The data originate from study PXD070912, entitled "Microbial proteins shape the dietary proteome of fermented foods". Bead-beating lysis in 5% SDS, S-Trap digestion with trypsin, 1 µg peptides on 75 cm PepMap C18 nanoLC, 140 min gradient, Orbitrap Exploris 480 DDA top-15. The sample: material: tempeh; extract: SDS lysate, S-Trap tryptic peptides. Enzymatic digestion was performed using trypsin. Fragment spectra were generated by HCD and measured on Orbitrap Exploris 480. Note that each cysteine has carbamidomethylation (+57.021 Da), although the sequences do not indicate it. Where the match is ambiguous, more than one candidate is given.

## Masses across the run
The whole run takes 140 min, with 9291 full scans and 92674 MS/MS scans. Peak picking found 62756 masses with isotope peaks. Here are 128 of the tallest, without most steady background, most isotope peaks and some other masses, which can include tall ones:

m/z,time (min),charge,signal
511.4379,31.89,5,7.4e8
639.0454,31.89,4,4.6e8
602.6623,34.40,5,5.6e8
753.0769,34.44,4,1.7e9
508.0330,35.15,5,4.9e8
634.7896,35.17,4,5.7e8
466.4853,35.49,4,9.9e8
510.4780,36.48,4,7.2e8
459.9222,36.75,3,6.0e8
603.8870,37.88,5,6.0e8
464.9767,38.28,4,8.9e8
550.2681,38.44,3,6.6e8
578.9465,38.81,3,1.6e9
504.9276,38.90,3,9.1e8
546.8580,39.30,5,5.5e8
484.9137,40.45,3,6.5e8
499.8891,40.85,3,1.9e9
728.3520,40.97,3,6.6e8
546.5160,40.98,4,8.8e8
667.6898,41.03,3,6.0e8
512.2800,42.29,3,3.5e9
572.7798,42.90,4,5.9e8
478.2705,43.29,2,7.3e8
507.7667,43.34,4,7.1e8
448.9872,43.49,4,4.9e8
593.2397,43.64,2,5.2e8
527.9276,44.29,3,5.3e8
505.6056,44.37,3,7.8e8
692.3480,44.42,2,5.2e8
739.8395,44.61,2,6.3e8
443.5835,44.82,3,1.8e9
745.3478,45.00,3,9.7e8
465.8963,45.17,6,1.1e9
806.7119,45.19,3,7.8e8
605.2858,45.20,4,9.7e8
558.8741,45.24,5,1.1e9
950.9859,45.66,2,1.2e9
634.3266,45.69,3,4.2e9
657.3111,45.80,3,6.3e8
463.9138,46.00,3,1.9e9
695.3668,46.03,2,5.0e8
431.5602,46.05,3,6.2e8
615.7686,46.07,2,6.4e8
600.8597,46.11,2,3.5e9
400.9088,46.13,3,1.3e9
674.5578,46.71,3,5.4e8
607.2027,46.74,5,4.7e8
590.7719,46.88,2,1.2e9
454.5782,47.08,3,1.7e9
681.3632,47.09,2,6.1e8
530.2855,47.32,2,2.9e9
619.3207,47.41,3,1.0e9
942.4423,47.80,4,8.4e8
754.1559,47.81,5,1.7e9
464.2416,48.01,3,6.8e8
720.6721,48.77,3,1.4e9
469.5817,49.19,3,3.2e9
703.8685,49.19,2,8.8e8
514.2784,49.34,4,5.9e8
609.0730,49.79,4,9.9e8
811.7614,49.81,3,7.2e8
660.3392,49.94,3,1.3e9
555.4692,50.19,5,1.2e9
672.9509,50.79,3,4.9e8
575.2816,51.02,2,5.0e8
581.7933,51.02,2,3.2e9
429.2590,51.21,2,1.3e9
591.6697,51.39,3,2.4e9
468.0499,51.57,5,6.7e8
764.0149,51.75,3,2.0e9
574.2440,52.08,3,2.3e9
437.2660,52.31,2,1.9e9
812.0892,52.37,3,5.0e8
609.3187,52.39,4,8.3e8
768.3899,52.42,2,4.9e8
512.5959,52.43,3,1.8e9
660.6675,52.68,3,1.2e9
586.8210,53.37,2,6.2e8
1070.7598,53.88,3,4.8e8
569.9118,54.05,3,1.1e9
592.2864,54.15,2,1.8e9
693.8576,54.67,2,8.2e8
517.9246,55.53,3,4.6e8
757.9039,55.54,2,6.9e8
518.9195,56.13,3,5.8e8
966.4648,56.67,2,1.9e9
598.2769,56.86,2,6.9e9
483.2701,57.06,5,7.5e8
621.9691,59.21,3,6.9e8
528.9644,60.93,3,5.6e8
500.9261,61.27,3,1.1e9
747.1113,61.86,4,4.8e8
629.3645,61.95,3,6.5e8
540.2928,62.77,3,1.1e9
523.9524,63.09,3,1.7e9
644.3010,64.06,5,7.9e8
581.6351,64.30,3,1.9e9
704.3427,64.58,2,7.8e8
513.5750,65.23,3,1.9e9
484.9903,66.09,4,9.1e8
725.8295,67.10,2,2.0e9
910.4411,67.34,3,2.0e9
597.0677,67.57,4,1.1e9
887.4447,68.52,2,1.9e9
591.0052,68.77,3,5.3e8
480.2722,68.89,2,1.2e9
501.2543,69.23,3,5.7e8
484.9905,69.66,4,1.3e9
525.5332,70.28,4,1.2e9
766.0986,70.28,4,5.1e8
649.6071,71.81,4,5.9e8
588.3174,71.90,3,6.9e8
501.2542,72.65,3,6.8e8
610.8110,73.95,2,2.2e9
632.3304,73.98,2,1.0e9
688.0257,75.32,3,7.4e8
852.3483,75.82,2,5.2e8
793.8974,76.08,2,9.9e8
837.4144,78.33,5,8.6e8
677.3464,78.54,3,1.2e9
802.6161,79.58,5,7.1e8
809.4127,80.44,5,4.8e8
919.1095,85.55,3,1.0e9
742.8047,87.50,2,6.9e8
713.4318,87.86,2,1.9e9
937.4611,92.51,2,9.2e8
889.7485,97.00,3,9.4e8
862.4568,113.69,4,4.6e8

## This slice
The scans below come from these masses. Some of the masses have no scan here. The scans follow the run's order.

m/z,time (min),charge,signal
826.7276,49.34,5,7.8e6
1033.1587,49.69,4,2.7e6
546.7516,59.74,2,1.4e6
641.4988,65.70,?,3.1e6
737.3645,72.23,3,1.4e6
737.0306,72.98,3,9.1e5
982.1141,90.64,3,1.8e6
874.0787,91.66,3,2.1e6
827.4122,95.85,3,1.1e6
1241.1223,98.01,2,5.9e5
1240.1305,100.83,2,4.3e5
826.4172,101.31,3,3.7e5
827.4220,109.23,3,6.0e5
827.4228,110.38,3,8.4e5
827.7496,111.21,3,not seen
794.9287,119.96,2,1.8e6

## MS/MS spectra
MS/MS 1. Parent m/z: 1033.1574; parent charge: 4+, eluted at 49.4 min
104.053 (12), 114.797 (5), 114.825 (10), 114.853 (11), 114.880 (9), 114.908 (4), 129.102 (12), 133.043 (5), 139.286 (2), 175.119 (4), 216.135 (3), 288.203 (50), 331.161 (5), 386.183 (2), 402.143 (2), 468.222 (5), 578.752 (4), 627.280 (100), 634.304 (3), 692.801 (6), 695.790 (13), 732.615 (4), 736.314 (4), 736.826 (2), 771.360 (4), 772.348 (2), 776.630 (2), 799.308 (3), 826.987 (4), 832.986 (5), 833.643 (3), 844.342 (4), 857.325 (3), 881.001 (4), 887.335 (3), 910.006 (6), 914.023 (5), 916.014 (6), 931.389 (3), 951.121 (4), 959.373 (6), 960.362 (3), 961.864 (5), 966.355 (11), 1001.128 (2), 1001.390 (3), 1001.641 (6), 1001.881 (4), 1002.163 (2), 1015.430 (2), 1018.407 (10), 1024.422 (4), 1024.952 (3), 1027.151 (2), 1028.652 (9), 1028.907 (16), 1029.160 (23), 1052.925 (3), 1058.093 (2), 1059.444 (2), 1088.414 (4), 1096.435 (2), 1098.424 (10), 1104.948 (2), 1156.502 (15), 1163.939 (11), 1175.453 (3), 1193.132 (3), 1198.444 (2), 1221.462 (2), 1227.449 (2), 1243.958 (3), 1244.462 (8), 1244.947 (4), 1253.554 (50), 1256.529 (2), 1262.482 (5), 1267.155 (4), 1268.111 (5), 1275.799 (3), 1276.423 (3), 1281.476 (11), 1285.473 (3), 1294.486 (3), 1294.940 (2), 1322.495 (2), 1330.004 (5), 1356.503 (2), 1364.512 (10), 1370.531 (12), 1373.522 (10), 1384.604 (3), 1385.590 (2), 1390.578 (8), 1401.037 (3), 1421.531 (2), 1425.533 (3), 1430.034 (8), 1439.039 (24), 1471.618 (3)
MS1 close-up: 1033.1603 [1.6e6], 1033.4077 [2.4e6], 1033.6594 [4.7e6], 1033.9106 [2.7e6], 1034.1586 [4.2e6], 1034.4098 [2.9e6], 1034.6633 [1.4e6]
What it could be:
1. KSDHSSSDDESSKPCCDLCMCTASMPPQCHCADIR [0.99]
Ions assigned:
ion	m/z
y1	175.119
y2	288.203
y5	634.304
y6	771.360
y6++	386.183
y7	931.389
y8	1059.444
y9	1156.502
y9++	578.752
y10	1253.554
y10++	627.280
y11	1384.604
y11++	692.801
y12	1471.618
y12++	736.314
y22++	1370.531
y22+++	914.023
y31+++	1221.462
y32+++	1267.155
y34++++	1001.128
b2	216.135
b3	331.161
b4	468.222
b8	844.342
b9	959.373
b10	1088.414
b11	1175.453
b12	1262.482
b13	1390.578
b13++	695.790
b17++	961.864
b18++	1018.407
b19++	1098.424
b19+++	732.615
b20++	1163.939
b21++	1243.958
b22++	1294.486
b23++	1330.004
b24++	1373.522
b24+++	916.014
b25++	1439.039
b33+++	1281.476
b12-H2O	1244.462
b22-H2O++	1285.473
b24-H2O++	1364.512
b25-H2O++	1430.034
precursor-H2O++++	1028.652
precursor-NH3++++	1028.907
imm. M	104.053
imm. C(cam)	133.043
precursor-NH3++++ isotope	1029.160

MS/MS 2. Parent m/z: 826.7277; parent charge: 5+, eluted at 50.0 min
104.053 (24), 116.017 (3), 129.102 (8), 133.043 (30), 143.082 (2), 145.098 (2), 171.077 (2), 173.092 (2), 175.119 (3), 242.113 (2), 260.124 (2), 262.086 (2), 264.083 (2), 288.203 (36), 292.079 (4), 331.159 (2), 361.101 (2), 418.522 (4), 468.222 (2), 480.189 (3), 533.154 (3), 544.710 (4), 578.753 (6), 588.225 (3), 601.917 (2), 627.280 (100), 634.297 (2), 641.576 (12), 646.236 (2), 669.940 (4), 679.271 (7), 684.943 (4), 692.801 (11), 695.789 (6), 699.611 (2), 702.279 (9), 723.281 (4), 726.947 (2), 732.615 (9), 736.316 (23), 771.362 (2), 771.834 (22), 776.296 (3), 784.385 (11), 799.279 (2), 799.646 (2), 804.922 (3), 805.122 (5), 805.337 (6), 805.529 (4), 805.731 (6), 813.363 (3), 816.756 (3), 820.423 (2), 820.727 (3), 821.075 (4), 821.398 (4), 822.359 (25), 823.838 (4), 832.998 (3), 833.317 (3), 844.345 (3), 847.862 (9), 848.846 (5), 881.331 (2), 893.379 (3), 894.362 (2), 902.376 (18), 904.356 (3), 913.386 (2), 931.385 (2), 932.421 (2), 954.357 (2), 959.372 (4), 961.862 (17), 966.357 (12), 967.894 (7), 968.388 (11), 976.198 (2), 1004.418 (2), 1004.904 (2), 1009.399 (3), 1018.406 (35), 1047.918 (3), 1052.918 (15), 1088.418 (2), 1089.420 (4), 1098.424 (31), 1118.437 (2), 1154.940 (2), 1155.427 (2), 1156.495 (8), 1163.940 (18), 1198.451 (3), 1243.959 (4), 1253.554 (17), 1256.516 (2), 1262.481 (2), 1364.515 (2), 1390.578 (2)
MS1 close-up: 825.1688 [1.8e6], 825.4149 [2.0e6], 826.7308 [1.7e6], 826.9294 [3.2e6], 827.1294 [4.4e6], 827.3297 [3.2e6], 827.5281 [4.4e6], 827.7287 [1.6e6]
Same neutral mass as scan 1, at another charge. The peaks in common include that scan's y6, y7, y9, y9++, y10, y10++, y11++ and y12++.
What it could be:
1. KSDHSSSDDESSKPCCDLCMCTASMPPQCHCADIR [0.99]
Ions assigned:
ion	m/z
y1	175.119
y2	288.203
y5	634.297
y6	771.362
y7	931.385
y9	1156.495
y9++	578.753
y10	1253.554
y10++	627.280
y10+++	418.522
y11++	692.801
y12++	736.316
y13++	771.834
y14++	822.359
y15++	902.376
y15+++	601.917
y16++	967.894
y17++	1047.918
b3	331.159
b4	468.222
b8	844.345
b9	959.372
b9++	480.189
b10	1088.418
b10++	544.710
b11++	588.225
b12	1262.481
b13	1390.578
b13++	695.789
b16++	904.356
b17++	961.862
b17+++	641.576
b18++	1018.406
b18+++	679.271
b19++	1098.424
b19+++	732.615
b20++	1163.940
b20+++	776.296
b21++	1243.959
y7-H2O	913.386
b18-H2O++	1009.399
b19-H2O++	1089.420
b20-H2O++	1154.940
b20-NH3++	1155.427
b24-H2O++	1364.515
TA-CO internal	145.098
TA internal	173.092
TAS-H2O internal	242.113
TAS internal	260.124
CT internal	262.086
CM-CO internal	264.083
CM internal	292.079
PCCDL internal	646.236
imm. M	104.053
imm. C(cam)	133.043
y16++ isotope	968.388

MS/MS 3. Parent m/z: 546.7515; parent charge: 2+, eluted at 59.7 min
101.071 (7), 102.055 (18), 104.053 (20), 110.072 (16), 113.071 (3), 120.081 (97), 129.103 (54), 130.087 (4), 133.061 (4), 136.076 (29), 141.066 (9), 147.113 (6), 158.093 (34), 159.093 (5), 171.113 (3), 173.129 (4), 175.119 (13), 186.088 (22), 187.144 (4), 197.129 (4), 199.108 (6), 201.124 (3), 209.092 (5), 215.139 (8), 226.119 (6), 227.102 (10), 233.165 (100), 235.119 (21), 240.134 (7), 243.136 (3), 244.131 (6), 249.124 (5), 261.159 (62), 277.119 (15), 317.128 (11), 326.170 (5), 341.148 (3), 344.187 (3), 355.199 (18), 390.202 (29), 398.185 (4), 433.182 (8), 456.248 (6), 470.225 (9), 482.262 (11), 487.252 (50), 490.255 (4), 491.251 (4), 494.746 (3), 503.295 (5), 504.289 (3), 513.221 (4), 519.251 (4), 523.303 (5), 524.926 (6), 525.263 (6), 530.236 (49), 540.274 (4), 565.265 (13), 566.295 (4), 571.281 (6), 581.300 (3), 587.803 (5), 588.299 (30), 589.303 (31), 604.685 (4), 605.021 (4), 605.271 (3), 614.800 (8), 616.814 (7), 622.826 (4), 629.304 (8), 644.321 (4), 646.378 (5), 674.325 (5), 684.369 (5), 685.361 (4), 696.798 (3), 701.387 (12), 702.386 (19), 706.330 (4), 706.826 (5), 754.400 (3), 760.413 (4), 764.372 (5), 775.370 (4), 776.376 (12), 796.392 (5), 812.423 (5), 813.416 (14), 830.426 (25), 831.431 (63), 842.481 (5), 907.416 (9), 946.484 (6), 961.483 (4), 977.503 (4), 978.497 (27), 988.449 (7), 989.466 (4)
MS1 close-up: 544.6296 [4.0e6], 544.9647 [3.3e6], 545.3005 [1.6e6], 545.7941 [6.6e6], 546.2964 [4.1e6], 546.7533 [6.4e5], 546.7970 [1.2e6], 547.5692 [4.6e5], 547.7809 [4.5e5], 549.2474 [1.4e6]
What it could be:
1. NAMFVPHYN [0.75]
Ions assigned:
ion	m/z
y1	133.061
y3	433.182
y4	530.236
y5	629.304
y6	776.376
y7	907.416
b2	186.088
b3	317.128
a2	158.093
PHY internal	398.185
imm. M	104.053
imm. H	110.072
imm. F	120.081
imm. Y	136.076

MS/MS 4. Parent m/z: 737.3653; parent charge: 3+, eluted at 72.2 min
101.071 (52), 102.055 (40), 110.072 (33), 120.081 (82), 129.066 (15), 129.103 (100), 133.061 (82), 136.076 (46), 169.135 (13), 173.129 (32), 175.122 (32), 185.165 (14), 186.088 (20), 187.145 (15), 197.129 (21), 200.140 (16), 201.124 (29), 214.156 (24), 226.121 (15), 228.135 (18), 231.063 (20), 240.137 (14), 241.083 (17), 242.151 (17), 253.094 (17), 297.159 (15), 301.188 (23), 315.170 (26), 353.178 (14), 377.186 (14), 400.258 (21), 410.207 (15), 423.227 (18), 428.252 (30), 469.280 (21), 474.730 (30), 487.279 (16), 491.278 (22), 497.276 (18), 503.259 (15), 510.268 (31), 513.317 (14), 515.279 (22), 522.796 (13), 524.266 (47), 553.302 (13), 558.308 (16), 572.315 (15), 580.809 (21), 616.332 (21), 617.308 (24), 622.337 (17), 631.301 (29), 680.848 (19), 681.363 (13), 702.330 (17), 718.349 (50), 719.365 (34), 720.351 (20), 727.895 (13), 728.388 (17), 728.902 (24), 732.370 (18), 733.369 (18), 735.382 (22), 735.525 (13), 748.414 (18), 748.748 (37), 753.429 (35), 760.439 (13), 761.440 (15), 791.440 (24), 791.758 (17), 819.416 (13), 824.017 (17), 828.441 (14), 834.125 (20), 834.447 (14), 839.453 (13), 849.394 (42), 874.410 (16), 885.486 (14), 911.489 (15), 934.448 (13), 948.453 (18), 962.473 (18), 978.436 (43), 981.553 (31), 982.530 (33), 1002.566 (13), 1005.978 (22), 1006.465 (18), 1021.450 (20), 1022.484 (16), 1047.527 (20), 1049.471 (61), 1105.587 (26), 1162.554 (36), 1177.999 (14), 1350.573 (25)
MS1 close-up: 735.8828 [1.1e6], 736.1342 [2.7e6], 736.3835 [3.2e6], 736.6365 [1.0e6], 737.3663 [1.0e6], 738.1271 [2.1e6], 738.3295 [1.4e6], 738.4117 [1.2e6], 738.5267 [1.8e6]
What it could be:
1. DHNKPVQEVIAEMTNGGVDR picked at isotope +1 [0.99]
Ions assigned:
ion	m/z
y1	175.122
y5	503.259
y6	617.308
y7	718.349
y8	849.394
y9	978.436
y10	1049.471
y11	1162.554
b2	253.094
b7	819.416
b7++	410.207
b8	948.453
b8++	474.730
b9	1047.527
b9++	524.266
b10++	580.809
b11++	616.332
b12++	680.848
PVQEV internal	553.302
imm. Q	101.071
imm. E	102.055
imm. H	110.072

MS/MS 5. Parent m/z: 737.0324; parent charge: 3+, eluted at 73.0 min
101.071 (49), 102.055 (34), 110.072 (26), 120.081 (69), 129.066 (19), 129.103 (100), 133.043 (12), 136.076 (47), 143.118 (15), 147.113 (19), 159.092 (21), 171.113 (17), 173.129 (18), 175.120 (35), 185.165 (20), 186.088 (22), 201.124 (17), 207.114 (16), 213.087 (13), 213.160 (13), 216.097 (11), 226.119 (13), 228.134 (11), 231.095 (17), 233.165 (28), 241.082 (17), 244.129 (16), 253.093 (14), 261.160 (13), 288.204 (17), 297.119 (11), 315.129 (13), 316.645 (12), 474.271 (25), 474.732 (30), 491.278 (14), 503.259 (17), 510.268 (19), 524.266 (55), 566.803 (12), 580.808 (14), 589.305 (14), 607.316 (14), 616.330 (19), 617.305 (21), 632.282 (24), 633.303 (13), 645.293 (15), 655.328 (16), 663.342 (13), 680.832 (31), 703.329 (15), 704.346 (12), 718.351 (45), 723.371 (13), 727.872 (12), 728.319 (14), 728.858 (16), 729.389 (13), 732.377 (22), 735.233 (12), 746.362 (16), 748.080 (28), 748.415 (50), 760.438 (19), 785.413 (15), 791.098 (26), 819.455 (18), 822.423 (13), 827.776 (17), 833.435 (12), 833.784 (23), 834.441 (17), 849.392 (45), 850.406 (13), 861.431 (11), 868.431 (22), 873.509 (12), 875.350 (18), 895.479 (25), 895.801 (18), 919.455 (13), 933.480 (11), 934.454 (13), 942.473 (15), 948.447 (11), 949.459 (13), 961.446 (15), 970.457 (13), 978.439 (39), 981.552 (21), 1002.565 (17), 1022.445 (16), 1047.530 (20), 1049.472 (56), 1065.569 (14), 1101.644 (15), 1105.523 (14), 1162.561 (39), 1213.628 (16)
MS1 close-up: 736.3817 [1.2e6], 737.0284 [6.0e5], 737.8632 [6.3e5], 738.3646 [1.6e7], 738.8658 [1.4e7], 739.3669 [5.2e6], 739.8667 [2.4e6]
What it could be:
1. DHDKPVQQVIAEMTNGGVDR [0.50]
2. DHNKPVQEVIAEMTNGGVDR [0.35]
Ions assigned for the leading candidate:
ion	m/z
y1	175.120
y5	503.259
y6	617.305
y7	718.351
y8	849.392
y9	978.439
y10	1049.472
y11	1162.561
b2	253.093
b8	948.447
b8++	474.732
b9	1047.530
b9++	524.266
b10++	580.808
b11++	616.330
b13++	746.362
b11-H2O	1213.628
b11-H2O++	607.316
imm. Q	101.071
imm. E	102.055
imm. H	110.072

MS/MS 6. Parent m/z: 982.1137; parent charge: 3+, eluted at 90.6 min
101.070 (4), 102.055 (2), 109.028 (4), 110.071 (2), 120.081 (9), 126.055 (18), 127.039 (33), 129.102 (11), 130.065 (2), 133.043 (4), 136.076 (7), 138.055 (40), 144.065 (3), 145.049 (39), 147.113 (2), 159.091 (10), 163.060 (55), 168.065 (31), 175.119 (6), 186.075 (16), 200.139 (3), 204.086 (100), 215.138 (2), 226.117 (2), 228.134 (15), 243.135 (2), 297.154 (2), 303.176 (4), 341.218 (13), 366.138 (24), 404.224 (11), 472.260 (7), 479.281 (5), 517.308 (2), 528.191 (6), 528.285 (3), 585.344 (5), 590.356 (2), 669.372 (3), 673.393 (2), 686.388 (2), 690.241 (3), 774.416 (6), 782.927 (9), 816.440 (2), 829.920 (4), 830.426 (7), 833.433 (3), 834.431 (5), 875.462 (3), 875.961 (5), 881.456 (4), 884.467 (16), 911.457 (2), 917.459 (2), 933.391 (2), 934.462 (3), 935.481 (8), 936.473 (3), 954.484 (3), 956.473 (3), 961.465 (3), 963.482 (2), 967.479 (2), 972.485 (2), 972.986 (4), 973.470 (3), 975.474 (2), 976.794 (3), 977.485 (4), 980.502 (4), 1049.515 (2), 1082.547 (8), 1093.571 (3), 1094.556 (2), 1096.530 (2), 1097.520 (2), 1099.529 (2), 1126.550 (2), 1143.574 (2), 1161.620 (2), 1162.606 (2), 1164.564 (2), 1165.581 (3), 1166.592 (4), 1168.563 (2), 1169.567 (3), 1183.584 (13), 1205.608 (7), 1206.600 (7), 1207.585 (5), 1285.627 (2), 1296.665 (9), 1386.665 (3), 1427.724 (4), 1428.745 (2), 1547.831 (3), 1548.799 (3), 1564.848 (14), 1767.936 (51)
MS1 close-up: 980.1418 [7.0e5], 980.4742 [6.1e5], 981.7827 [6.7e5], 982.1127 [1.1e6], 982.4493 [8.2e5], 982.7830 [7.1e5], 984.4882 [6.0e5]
What it could be:
1. LNLMLTFTN[Glycan:HexNAc2Hex6]ITQR picked at isotope +1 [0.90]
Ions assigned:
ion	m/z
y1	175.119
y2	303.176
y3	404.224
y4	517.308
y8	980.502
y11++	669.372
b2	228.134
b3	341.218
b4	472.260
b5	585.344
b6	686.388
b10	1161.620
y8-NH3	963.482
b7-NH3	816.440
a2	200.139
oxonium HexNAc fragment	138.055
oxonium HexNAc fragment	144.065
oxonium HexNAc-2H2O	168.065
oxonium HexNAc-H2O	186.075
oxonium HexNAc	204.086
oxonium HexHexNAc	366.138
oxonium Hex2HexNAc	528.191
Y0++	782.927
Y1++	884.467
Y0	1564.848
Y1	1767.936
LT internal	215.138
imm. Q	101.070
imm. F	120.081

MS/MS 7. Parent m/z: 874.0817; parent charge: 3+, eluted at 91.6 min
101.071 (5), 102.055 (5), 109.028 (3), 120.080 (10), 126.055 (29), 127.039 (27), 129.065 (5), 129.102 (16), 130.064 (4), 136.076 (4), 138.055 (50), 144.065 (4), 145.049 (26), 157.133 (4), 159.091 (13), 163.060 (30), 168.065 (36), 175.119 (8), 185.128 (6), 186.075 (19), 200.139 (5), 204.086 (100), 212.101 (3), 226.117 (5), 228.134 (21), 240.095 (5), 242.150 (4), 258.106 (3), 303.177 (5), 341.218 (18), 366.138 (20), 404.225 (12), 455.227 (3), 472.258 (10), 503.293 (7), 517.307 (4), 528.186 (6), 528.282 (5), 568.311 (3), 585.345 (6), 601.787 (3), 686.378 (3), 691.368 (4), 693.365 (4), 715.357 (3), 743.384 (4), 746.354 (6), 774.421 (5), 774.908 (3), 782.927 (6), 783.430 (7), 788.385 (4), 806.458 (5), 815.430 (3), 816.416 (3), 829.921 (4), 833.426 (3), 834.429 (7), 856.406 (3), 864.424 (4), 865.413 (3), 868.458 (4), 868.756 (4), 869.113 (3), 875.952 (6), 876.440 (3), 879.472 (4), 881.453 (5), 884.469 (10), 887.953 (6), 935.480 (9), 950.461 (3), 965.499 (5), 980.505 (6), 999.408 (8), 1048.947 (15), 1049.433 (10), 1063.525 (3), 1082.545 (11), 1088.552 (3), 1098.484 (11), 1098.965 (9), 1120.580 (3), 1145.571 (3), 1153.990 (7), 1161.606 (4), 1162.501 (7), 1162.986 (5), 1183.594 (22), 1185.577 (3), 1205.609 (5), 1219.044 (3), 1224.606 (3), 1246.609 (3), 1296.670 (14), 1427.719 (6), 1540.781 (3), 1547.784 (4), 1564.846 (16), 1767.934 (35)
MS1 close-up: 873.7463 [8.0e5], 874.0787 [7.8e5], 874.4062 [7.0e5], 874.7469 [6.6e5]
What it could be:
1. LNLMLTFTN[Glycan:HexNAc2Hex4]ITQR picked at isotope +1 [0.90]
Ions assigned:
ion	m/z
y1	175.119
y2	303.177
y3	404.225
y4	517.307
y7	879.472
y8	980.505
b2	228.134
b3	341.218
b4	472.258
b5	585.345
b4-NH3	455.227
b5-NH3	568.311
a2	200.139
oxonium HexNAc fragment	138.055
oxonium HexNAc fragment	144.065
oxonium HexNAc-2H2O	168.065
oxonium HexNAc-H2O	186.075
oxonium HexNAc	204.086
oxonium HexHexNAc	366.138
oxonium Hex2HexNAc	528.186
Y0++	782.927
Y1++	884.469
Y0	1564.846
Y1	1767.934
imm. Q	101.071
imm. F	120.080
Y0++ isotope	783.430

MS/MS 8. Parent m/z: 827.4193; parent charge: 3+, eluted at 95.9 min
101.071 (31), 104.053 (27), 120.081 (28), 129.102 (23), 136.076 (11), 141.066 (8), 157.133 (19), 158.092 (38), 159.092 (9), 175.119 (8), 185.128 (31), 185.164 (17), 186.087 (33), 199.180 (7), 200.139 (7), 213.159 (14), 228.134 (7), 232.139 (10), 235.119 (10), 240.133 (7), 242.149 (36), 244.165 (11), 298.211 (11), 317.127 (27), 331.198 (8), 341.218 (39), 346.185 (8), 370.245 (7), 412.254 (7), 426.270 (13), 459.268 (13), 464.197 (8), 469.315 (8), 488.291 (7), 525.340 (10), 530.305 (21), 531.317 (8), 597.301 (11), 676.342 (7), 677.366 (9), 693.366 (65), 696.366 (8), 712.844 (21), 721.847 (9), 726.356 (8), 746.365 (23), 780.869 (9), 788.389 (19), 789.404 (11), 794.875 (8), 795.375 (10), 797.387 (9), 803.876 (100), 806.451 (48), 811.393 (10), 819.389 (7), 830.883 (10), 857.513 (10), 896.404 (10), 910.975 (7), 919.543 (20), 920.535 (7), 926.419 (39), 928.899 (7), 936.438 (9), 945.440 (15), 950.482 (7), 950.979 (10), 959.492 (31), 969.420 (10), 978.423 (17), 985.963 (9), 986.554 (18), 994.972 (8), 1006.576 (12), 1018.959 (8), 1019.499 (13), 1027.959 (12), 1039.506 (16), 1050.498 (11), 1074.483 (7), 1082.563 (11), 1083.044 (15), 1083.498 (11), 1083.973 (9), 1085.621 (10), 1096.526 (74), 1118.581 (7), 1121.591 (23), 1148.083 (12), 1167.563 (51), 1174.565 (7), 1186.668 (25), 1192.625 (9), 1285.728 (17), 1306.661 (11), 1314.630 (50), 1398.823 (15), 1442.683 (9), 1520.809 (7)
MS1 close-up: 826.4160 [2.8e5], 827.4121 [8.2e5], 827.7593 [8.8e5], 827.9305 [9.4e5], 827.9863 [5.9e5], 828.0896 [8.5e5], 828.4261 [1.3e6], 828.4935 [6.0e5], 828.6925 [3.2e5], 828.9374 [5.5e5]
What it could be:
1. NAMFVPHYTLNAN[Deamidated]SIIYALNGR [0.98]
Ions assigned:
ion	m/z
y1	175.119
y2	232.139
y3	346.185
y4	459.268
y5	530.305
y6	693.366
y7	806.451
y8	919.543
y9	1006.576
y10	1121.591
y11	1192.625
y12	1306.661
y14	1520.809
y16++	910.975
y17++	959.492
y19++	1082.563
y20++	1148.083
y21+++	789.404
b2	186.087
b3	317.127
b4	464.197
b7	797.387
b10	1174.565
y6-NH3	676.342
y17-H2O++	950.482
y17-NH3++	950.979
a2	158.092
PHYTLN internal	726.356
imm. M	104.053
imm. F	120.081
imm. Y	136.076

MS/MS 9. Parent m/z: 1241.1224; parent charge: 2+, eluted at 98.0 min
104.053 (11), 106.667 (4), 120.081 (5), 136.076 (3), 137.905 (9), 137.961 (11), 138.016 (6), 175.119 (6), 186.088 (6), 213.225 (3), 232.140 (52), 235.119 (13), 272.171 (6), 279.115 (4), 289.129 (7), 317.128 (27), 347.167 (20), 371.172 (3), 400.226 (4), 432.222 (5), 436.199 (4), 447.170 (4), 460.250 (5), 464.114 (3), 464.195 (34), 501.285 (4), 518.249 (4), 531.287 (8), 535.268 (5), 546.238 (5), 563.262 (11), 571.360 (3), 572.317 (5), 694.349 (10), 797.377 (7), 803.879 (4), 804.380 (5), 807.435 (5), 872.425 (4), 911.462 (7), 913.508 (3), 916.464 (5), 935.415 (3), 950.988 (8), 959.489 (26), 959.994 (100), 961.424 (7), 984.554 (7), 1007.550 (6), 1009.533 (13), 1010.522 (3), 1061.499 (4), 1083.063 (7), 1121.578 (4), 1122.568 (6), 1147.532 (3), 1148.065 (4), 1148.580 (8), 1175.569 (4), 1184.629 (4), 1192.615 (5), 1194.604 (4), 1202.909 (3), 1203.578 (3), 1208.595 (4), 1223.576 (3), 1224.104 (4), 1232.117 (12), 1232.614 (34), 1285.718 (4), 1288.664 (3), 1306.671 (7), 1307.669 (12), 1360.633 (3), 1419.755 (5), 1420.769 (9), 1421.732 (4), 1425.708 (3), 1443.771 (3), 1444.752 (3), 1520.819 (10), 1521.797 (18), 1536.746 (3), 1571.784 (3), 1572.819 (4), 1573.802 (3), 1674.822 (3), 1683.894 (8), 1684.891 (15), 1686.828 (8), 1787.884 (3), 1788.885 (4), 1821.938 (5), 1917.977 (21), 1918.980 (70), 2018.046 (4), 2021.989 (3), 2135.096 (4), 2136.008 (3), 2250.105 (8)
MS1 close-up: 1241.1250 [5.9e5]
What it could be:
1. NAMFVPHYTLNAN[Deamidated]SIIYALN[Deamidated]GR [0.20]
2. NAMFVPHYTLN[Deamidated]ANSIIYALN[Deamidated]GR [0.10]
Ions assigned for the leading candidate:
ion	m/z
y1	175.119
y2	232.140
y3	347.167
y4	460.250
y5	531.287
y6	694.349
y7	807.435
y9	1007.550
y10	1122.568
y12	1307.669
y13	1420.769
y14	1521.797
y16	1821.938
y16++	911.462
y17	1918.980
y17++	959.994
y18	2018.046
y18++	1009.533
y19++	1083.063
y20++	1148.580
b2	186.088
b3	317.128
b4	464.195
b5	563.262
b7	797.377
b9	1061.499
b15	1674.822
b16	1787.884
b18	2021.989
b19	2135.096
b20	2250.105
y17-H2O++	950.988
y21-NH3++	1175.569
b4-NH3	447.170
b5-NH3	546.238
a3	289.129
a5	535.268
precursor-H2O++	1232.117
precursor-NH3++	1232.614
PH internal	235.119
MF internal	279.115
imm. M	104.053
imm. F	120.081
imm. Y	136.076
b16 isotope	1788.885

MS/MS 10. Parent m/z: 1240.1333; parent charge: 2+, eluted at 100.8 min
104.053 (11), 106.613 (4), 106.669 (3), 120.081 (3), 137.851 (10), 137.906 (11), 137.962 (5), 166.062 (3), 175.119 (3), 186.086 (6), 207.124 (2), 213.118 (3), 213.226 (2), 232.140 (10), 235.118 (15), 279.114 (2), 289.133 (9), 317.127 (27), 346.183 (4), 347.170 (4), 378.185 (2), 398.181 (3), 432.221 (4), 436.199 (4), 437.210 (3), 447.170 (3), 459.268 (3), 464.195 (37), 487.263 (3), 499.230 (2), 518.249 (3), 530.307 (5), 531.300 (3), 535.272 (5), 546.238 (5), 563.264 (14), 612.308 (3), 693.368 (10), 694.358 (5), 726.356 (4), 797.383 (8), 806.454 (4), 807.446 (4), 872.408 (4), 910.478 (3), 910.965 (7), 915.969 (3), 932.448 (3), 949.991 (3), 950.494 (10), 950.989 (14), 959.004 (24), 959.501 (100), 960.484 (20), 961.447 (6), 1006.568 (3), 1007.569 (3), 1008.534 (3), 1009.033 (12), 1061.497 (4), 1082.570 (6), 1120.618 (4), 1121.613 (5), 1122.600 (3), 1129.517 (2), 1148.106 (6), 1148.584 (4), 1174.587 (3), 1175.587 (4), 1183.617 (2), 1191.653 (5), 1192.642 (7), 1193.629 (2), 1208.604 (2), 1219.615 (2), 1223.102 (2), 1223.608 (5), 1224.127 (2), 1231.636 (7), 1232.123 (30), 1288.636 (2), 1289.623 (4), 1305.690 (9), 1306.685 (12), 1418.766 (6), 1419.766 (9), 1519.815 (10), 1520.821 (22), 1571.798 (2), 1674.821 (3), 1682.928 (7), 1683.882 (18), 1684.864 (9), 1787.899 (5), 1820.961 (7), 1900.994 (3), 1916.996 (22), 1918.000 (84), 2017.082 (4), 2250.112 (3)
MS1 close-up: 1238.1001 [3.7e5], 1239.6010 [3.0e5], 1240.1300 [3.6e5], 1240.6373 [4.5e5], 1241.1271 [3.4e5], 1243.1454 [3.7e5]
Compared with scan 8, this peptide measures about 0.98 Da lighter. Shared peaks include scan 8's y1, y2, y3, y4, y5, y6, y7 and y9. Moved by the same mass, divided by the ion's charge: that scan's y10 to 1120.618, y11 to 1191.653, y12 to 1305.690, y14 to 1519.815, y16++ to 910.478.
What it could be:
1. NAMFVPHYTLNANSIIYALNGR [0.99]
Ions assigned:
ion	m/z
y1	175.119
y2	232.140
y3	346.183
y4	459.268
y5	530.307
y6	693.368
y7	806.454
y9	1006.568
y10	1120.618
y11	1191.653
y12	1305.690
y13	1418.766
y14	1519.815
y16++	910.478
y17	1916.996
y17++	959.004
y18++	1008.534
b2	186.086
b3	317.127
b4	464.195
b5	563.264
b7	797.383
b9	1061.497
b10	1174.587
y17-H2O++	949.991
y17-NH3++	950.494
b4-NH3	447.170
b5-NH3	546.238
a3	289.133
a4	436.199
a5	535.272
MFV internal	378.185
PHY internal	398.181
PHYT internal	499.230
PHYTLN internal	726.356
imm. M	104.053
imm. F	120.081
y17-NH3++ isotope	950.989
y9 isotope	1007.569
y10 isotope	1121.613
b10 isotope	1175.587
y12 isotope	1306.685
y13 isotope	1419.766

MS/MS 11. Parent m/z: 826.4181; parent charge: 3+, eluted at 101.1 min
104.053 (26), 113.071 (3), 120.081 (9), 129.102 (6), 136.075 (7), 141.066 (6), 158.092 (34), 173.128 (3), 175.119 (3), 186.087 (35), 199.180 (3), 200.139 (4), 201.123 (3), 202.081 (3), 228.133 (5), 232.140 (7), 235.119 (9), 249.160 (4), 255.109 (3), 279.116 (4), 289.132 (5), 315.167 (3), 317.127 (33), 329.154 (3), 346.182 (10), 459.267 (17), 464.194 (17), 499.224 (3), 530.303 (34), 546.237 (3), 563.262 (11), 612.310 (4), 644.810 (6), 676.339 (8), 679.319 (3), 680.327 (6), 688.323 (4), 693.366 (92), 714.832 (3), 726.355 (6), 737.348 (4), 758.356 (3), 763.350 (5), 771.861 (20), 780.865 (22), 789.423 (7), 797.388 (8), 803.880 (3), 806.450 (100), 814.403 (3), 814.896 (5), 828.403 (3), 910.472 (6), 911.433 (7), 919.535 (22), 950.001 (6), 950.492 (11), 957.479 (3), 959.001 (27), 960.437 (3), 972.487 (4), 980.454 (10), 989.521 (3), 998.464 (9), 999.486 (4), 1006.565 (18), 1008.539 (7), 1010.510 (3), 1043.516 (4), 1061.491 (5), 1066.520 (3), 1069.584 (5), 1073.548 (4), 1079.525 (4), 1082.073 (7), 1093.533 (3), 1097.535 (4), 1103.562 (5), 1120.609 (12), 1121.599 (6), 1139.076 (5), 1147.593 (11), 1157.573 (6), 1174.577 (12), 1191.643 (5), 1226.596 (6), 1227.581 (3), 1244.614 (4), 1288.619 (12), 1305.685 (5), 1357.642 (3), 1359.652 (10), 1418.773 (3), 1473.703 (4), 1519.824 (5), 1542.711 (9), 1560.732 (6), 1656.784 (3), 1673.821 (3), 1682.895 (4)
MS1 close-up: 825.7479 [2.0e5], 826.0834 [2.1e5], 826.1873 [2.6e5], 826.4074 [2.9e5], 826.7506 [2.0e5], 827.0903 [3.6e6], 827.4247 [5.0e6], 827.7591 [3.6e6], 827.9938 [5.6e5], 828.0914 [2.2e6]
What it could be: not identified

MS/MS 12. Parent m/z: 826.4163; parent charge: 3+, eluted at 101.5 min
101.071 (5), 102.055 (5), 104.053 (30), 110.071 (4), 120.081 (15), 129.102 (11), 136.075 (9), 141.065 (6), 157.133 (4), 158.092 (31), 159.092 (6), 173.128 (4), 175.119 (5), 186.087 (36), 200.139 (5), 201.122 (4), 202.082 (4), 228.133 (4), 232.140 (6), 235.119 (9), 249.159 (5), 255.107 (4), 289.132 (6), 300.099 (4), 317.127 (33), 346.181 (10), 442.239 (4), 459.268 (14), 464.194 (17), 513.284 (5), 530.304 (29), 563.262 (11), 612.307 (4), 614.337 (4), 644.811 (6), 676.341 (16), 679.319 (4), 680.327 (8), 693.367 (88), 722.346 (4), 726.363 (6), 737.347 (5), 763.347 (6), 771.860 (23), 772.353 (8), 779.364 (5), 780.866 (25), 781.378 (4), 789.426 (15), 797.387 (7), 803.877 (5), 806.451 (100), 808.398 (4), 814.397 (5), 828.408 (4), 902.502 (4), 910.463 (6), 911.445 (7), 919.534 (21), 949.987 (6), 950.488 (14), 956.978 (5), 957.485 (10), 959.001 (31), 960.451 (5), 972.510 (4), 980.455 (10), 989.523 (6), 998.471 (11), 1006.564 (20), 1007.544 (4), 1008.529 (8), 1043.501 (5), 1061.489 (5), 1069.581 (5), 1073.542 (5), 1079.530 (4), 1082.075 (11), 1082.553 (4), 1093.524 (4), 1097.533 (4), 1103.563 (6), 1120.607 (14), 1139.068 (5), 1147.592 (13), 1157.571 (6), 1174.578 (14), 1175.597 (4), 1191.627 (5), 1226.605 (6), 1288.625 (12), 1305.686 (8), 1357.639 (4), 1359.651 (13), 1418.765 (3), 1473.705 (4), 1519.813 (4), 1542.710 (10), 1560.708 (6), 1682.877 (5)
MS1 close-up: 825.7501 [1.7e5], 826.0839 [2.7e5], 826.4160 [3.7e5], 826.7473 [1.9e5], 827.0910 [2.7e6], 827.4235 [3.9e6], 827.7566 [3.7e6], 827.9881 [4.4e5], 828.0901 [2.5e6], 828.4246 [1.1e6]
What it could be: no reliable match

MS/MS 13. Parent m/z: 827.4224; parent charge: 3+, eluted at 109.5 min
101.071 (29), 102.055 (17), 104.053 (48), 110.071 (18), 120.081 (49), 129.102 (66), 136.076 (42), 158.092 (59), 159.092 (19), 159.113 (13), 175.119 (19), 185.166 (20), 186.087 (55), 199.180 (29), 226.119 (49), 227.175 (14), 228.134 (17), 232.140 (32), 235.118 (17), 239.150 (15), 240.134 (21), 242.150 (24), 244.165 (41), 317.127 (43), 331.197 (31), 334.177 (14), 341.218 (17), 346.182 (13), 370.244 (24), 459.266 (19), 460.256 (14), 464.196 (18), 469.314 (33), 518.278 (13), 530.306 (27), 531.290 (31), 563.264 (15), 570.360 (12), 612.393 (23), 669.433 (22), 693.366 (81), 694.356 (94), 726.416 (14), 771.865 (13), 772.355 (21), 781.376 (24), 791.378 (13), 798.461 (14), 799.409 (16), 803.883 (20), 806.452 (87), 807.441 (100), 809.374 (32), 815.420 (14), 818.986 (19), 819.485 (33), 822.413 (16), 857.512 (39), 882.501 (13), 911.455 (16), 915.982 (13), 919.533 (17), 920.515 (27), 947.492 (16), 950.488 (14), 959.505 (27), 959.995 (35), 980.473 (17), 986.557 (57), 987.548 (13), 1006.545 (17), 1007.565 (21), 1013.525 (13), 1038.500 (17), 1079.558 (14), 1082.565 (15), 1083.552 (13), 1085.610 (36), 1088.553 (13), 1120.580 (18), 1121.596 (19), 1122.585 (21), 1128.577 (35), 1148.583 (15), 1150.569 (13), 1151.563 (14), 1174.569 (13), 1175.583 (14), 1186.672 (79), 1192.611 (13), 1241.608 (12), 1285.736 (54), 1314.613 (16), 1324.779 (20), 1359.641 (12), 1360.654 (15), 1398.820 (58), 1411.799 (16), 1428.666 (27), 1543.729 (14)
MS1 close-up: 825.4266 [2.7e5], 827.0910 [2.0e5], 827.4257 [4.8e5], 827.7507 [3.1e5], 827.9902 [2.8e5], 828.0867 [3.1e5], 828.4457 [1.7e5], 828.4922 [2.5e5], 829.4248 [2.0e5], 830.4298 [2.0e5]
What it could be:
1. NAMFVPHYTLNAN[Deamidated]SIIYALNGR [0.20]
2. NAMFVPHYTLNANSIIYALN[Deamidated]GR [0.05]
Ions assigned for the leading candidate:
ion	m/z
y1	175.119
y2	232.140
y3	346.182
y4	459.266
y5	530.306
y6	693.366
y7	806.452
y8	919.533
y10	1121.596
y17++	959.505
y19++	1082.565
b2	186.087
b3	317.127
b4	464.196
b5	563.264
b10	1174.569
b12	1359.641
y17-H2O++	950.488
b14-H2O++	772.355
a2	158.092
imm. M	104.053
imm. H	110.071
imm. F	120.081
imm. Y	136.076
b12 isotope	1360.654

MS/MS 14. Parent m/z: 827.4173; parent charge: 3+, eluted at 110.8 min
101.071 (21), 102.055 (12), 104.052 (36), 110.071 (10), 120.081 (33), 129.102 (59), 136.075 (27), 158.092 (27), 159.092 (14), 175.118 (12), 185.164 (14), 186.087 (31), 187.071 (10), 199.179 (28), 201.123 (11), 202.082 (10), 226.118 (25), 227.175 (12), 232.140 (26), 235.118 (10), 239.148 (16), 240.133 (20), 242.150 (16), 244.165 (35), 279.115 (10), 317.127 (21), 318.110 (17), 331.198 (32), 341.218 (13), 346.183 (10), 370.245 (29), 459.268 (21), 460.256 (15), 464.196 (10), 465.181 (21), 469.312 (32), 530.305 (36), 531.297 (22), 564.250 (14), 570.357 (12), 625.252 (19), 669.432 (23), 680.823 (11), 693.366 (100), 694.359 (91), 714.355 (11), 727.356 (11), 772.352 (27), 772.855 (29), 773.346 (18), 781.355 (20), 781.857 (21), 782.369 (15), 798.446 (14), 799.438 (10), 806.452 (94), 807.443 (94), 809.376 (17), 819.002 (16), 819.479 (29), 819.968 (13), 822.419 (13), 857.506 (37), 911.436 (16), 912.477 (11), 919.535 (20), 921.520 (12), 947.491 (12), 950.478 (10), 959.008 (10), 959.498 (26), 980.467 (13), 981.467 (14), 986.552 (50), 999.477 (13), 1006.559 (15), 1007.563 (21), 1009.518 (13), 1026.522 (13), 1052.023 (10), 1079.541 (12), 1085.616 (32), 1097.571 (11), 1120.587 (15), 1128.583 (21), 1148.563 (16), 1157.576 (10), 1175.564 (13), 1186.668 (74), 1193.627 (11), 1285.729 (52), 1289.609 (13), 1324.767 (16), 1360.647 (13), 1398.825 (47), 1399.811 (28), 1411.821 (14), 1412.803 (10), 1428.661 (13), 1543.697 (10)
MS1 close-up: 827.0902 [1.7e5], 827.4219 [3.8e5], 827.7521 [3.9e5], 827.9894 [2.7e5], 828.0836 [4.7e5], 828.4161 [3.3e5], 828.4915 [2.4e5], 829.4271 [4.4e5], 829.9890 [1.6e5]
The same precursor as scan 8, but 15 min later. A modification may sit on another residue here, which would move the fragments between the two sites. Recurring here: that scan's y2, y3, y4, y5, y6, y7, y8 and y9.
What it could be:
1. N[Deamidated]AMFVPHYTLNANSIIYALNGR [0.95]
Ions assigned:
ion	m/z
y1	175.118
y2	232.140
y3	346.183
y4	459.268
y5	530.305
y6	693.366
y7	806.452
y8	919.535
y9	1006.559
y17++	959.008
b2	187.071
b3	318.110
b4	465.181
b5	564.250
b10	1175.564
b11	1289.609
b12	1360.647
b12++	680.823
b14++	781.355
y1-NH3	158.092
y17-NH3++	950.478
b14-H2O	1543.697
b14-H2O++	772.352
b14-NH3++	772.855
imm. M	104.052
imm. H	110.071
imm. F	120.081
imm. Y	136.075
b14++ isotope	781.857

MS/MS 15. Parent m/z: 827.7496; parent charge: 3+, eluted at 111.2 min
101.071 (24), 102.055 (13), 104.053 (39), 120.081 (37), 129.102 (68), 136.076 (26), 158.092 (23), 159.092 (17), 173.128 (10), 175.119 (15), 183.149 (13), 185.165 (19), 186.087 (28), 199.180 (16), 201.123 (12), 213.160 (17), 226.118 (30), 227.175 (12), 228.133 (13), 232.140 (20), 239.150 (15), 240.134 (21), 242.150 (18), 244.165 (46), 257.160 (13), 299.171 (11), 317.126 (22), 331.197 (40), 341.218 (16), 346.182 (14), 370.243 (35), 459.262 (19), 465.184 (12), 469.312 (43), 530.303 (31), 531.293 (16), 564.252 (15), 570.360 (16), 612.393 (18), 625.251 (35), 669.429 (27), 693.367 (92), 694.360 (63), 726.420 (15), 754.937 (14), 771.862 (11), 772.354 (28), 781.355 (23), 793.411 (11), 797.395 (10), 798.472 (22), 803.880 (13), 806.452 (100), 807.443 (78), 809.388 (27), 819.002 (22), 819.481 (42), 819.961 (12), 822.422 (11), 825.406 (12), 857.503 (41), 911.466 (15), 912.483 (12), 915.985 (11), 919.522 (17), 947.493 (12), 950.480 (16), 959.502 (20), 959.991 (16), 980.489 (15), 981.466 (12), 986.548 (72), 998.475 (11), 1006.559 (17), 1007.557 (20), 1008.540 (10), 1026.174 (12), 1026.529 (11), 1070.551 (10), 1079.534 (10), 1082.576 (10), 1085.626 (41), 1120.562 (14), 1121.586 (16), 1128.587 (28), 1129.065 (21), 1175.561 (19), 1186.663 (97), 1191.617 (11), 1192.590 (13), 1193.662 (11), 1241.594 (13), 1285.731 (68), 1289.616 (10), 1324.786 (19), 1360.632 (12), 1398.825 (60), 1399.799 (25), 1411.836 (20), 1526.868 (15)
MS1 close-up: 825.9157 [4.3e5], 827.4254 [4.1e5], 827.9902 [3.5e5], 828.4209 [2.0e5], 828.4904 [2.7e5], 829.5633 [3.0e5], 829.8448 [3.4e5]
What it could be:
1. NAMFVPHYTLN[Deamidated]AN[Deamidated]SIIYALNGR [0.45]
2. NAMFVPHYTLN[Deamidated]ANSIIYALNGR picked at isotope +1 [0.10]
3. N[Deamidated]AMFVPHYTLNAN[Deamidated]SIIYALNGR [0.10]
Ions assigned for the leading candidate:
ion	m/z
y1	175.119
y2	232.140
y3	346.182
y4	459.262
y5	530.303
y6	693.367
y7	806.452
y8	919.522
y9	1006.559
y10	1121.586
y16++	911.466
y17++	959.991
b2	186.087
b3	317.126
b11	1289.616
b12	1360.632
y21-NH3++	1175.561
a2	158.092
ALN internal	299.171
imm. M	104.053
imm. F	120.081
imm. Y	136.076
y9 isotope	1007.557

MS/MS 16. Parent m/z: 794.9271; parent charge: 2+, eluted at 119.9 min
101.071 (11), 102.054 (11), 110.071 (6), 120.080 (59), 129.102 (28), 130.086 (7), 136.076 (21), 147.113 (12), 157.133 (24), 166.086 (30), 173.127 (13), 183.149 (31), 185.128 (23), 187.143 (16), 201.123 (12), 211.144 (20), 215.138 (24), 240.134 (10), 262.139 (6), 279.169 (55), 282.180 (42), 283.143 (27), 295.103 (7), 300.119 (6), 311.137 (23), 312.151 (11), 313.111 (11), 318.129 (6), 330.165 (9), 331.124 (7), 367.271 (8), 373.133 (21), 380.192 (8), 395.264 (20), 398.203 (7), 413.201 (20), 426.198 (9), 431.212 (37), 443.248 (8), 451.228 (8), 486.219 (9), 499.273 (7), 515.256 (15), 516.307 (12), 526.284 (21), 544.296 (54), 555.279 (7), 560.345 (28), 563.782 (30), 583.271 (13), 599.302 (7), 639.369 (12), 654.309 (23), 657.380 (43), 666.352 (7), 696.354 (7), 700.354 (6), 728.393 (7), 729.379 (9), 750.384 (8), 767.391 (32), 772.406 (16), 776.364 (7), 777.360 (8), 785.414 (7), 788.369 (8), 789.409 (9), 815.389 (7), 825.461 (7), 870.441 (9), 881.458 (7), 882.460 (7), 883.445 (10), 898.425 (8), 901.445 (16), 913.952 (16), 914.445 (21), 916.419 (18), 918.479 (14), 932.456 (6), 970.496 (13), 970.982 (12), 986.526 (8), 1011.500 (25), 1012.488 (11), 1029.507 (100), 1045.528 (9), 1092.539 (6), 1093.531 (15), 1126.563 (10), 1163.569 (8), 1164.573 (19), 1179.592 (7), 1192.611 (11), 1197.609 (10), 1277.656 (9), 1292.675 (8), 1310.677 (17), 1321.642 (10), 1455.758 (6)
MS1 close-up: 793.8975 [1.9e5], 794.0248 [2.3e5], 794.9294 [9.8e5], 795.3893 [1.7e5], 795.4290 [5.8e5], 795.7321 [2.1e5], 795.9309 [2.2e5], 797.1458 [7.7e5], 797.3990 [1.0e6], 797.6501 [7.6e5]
What it could be:
1. ITDTLIDEQPLAIF [0.98]
Ions assigned:
ion	m/z
y1	166.086
y2	279.169
y5	560.345
b2	215.138
b3	330.165
b4	431.212
b5	544.296
b6	657.380
b7	772.406
b8	901.445
b9	1029.507
b10	1126.563
b12	1310.677
b3-H2O	312.151
b4-H2O	413.201
b5-H2O	526.284
b6-H2O	639.369
b8-H2O	883.445
b9-H2O	1011.500
b9-NH3	1012.488
b12-H2O	1292.675
a2	187.143
LA-CO internal	157.133
PL-CO internal	183.149
LA internal	185.128
PL internal	211.144
PLA internal	282.180
TDT-H2O internal	300.119
TDT internal	318.129
DEQ internal	373.133
PLAI internal	395.264
DTLI internal	443.248
IDEQ internal	486.219
imm. Q	101.071
imm. E	102.054
imm. F	120.080

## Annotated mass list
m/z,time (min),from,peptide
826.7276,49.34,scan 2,KSDHSSSDDESSKPCCDLCMCTASMPPQCHCADIR
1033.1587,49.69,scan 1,KSDHSSSDDESSKPCCDLCMCTASMPPQCHCADIR
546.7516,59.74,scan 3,NAMFVPHYN (uncertain)
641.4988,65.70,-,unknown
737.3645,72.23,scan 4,DHNKPVQEVIAEMTNGGVDR picked at isotope +1
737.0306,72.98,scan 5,DHDKPVQQVIAEMTNGGVDR (uncertain)
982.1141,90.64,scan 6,LNLMLTFTN[Glycan:HexNAc2Hex6]ITQR picked at isotope +1
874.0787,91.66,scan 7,LNLMLTFTN[Glycan:HexNAc2Hex4]ITQR picked at isotope +1
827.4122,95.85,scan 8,NAMFVPHYTLNAN[Deamidated]SIIYALNGR
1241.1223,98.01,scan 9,NAMFVPHYTLNAN[Deamidated]SIIYALN[Deamidated]GR (only a guess)
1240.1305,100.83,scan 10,NAMFVPHYTLNANSIIYALNGR
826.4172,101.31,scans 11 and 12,unknown
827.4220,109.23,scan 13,NAMFVPHYTLNAN[Deamidated]SIIYALNGR (only a guess)
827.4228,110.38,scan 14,N[Deamidated]AMFVPHYTLNANSIIYALNGR
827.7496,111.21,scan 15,NAMFVPHYTLN[Deamidated]AN[Deamidated]SIIYALNGR (only a guess)
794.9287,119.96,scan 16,ITDTLIDEQPLAIF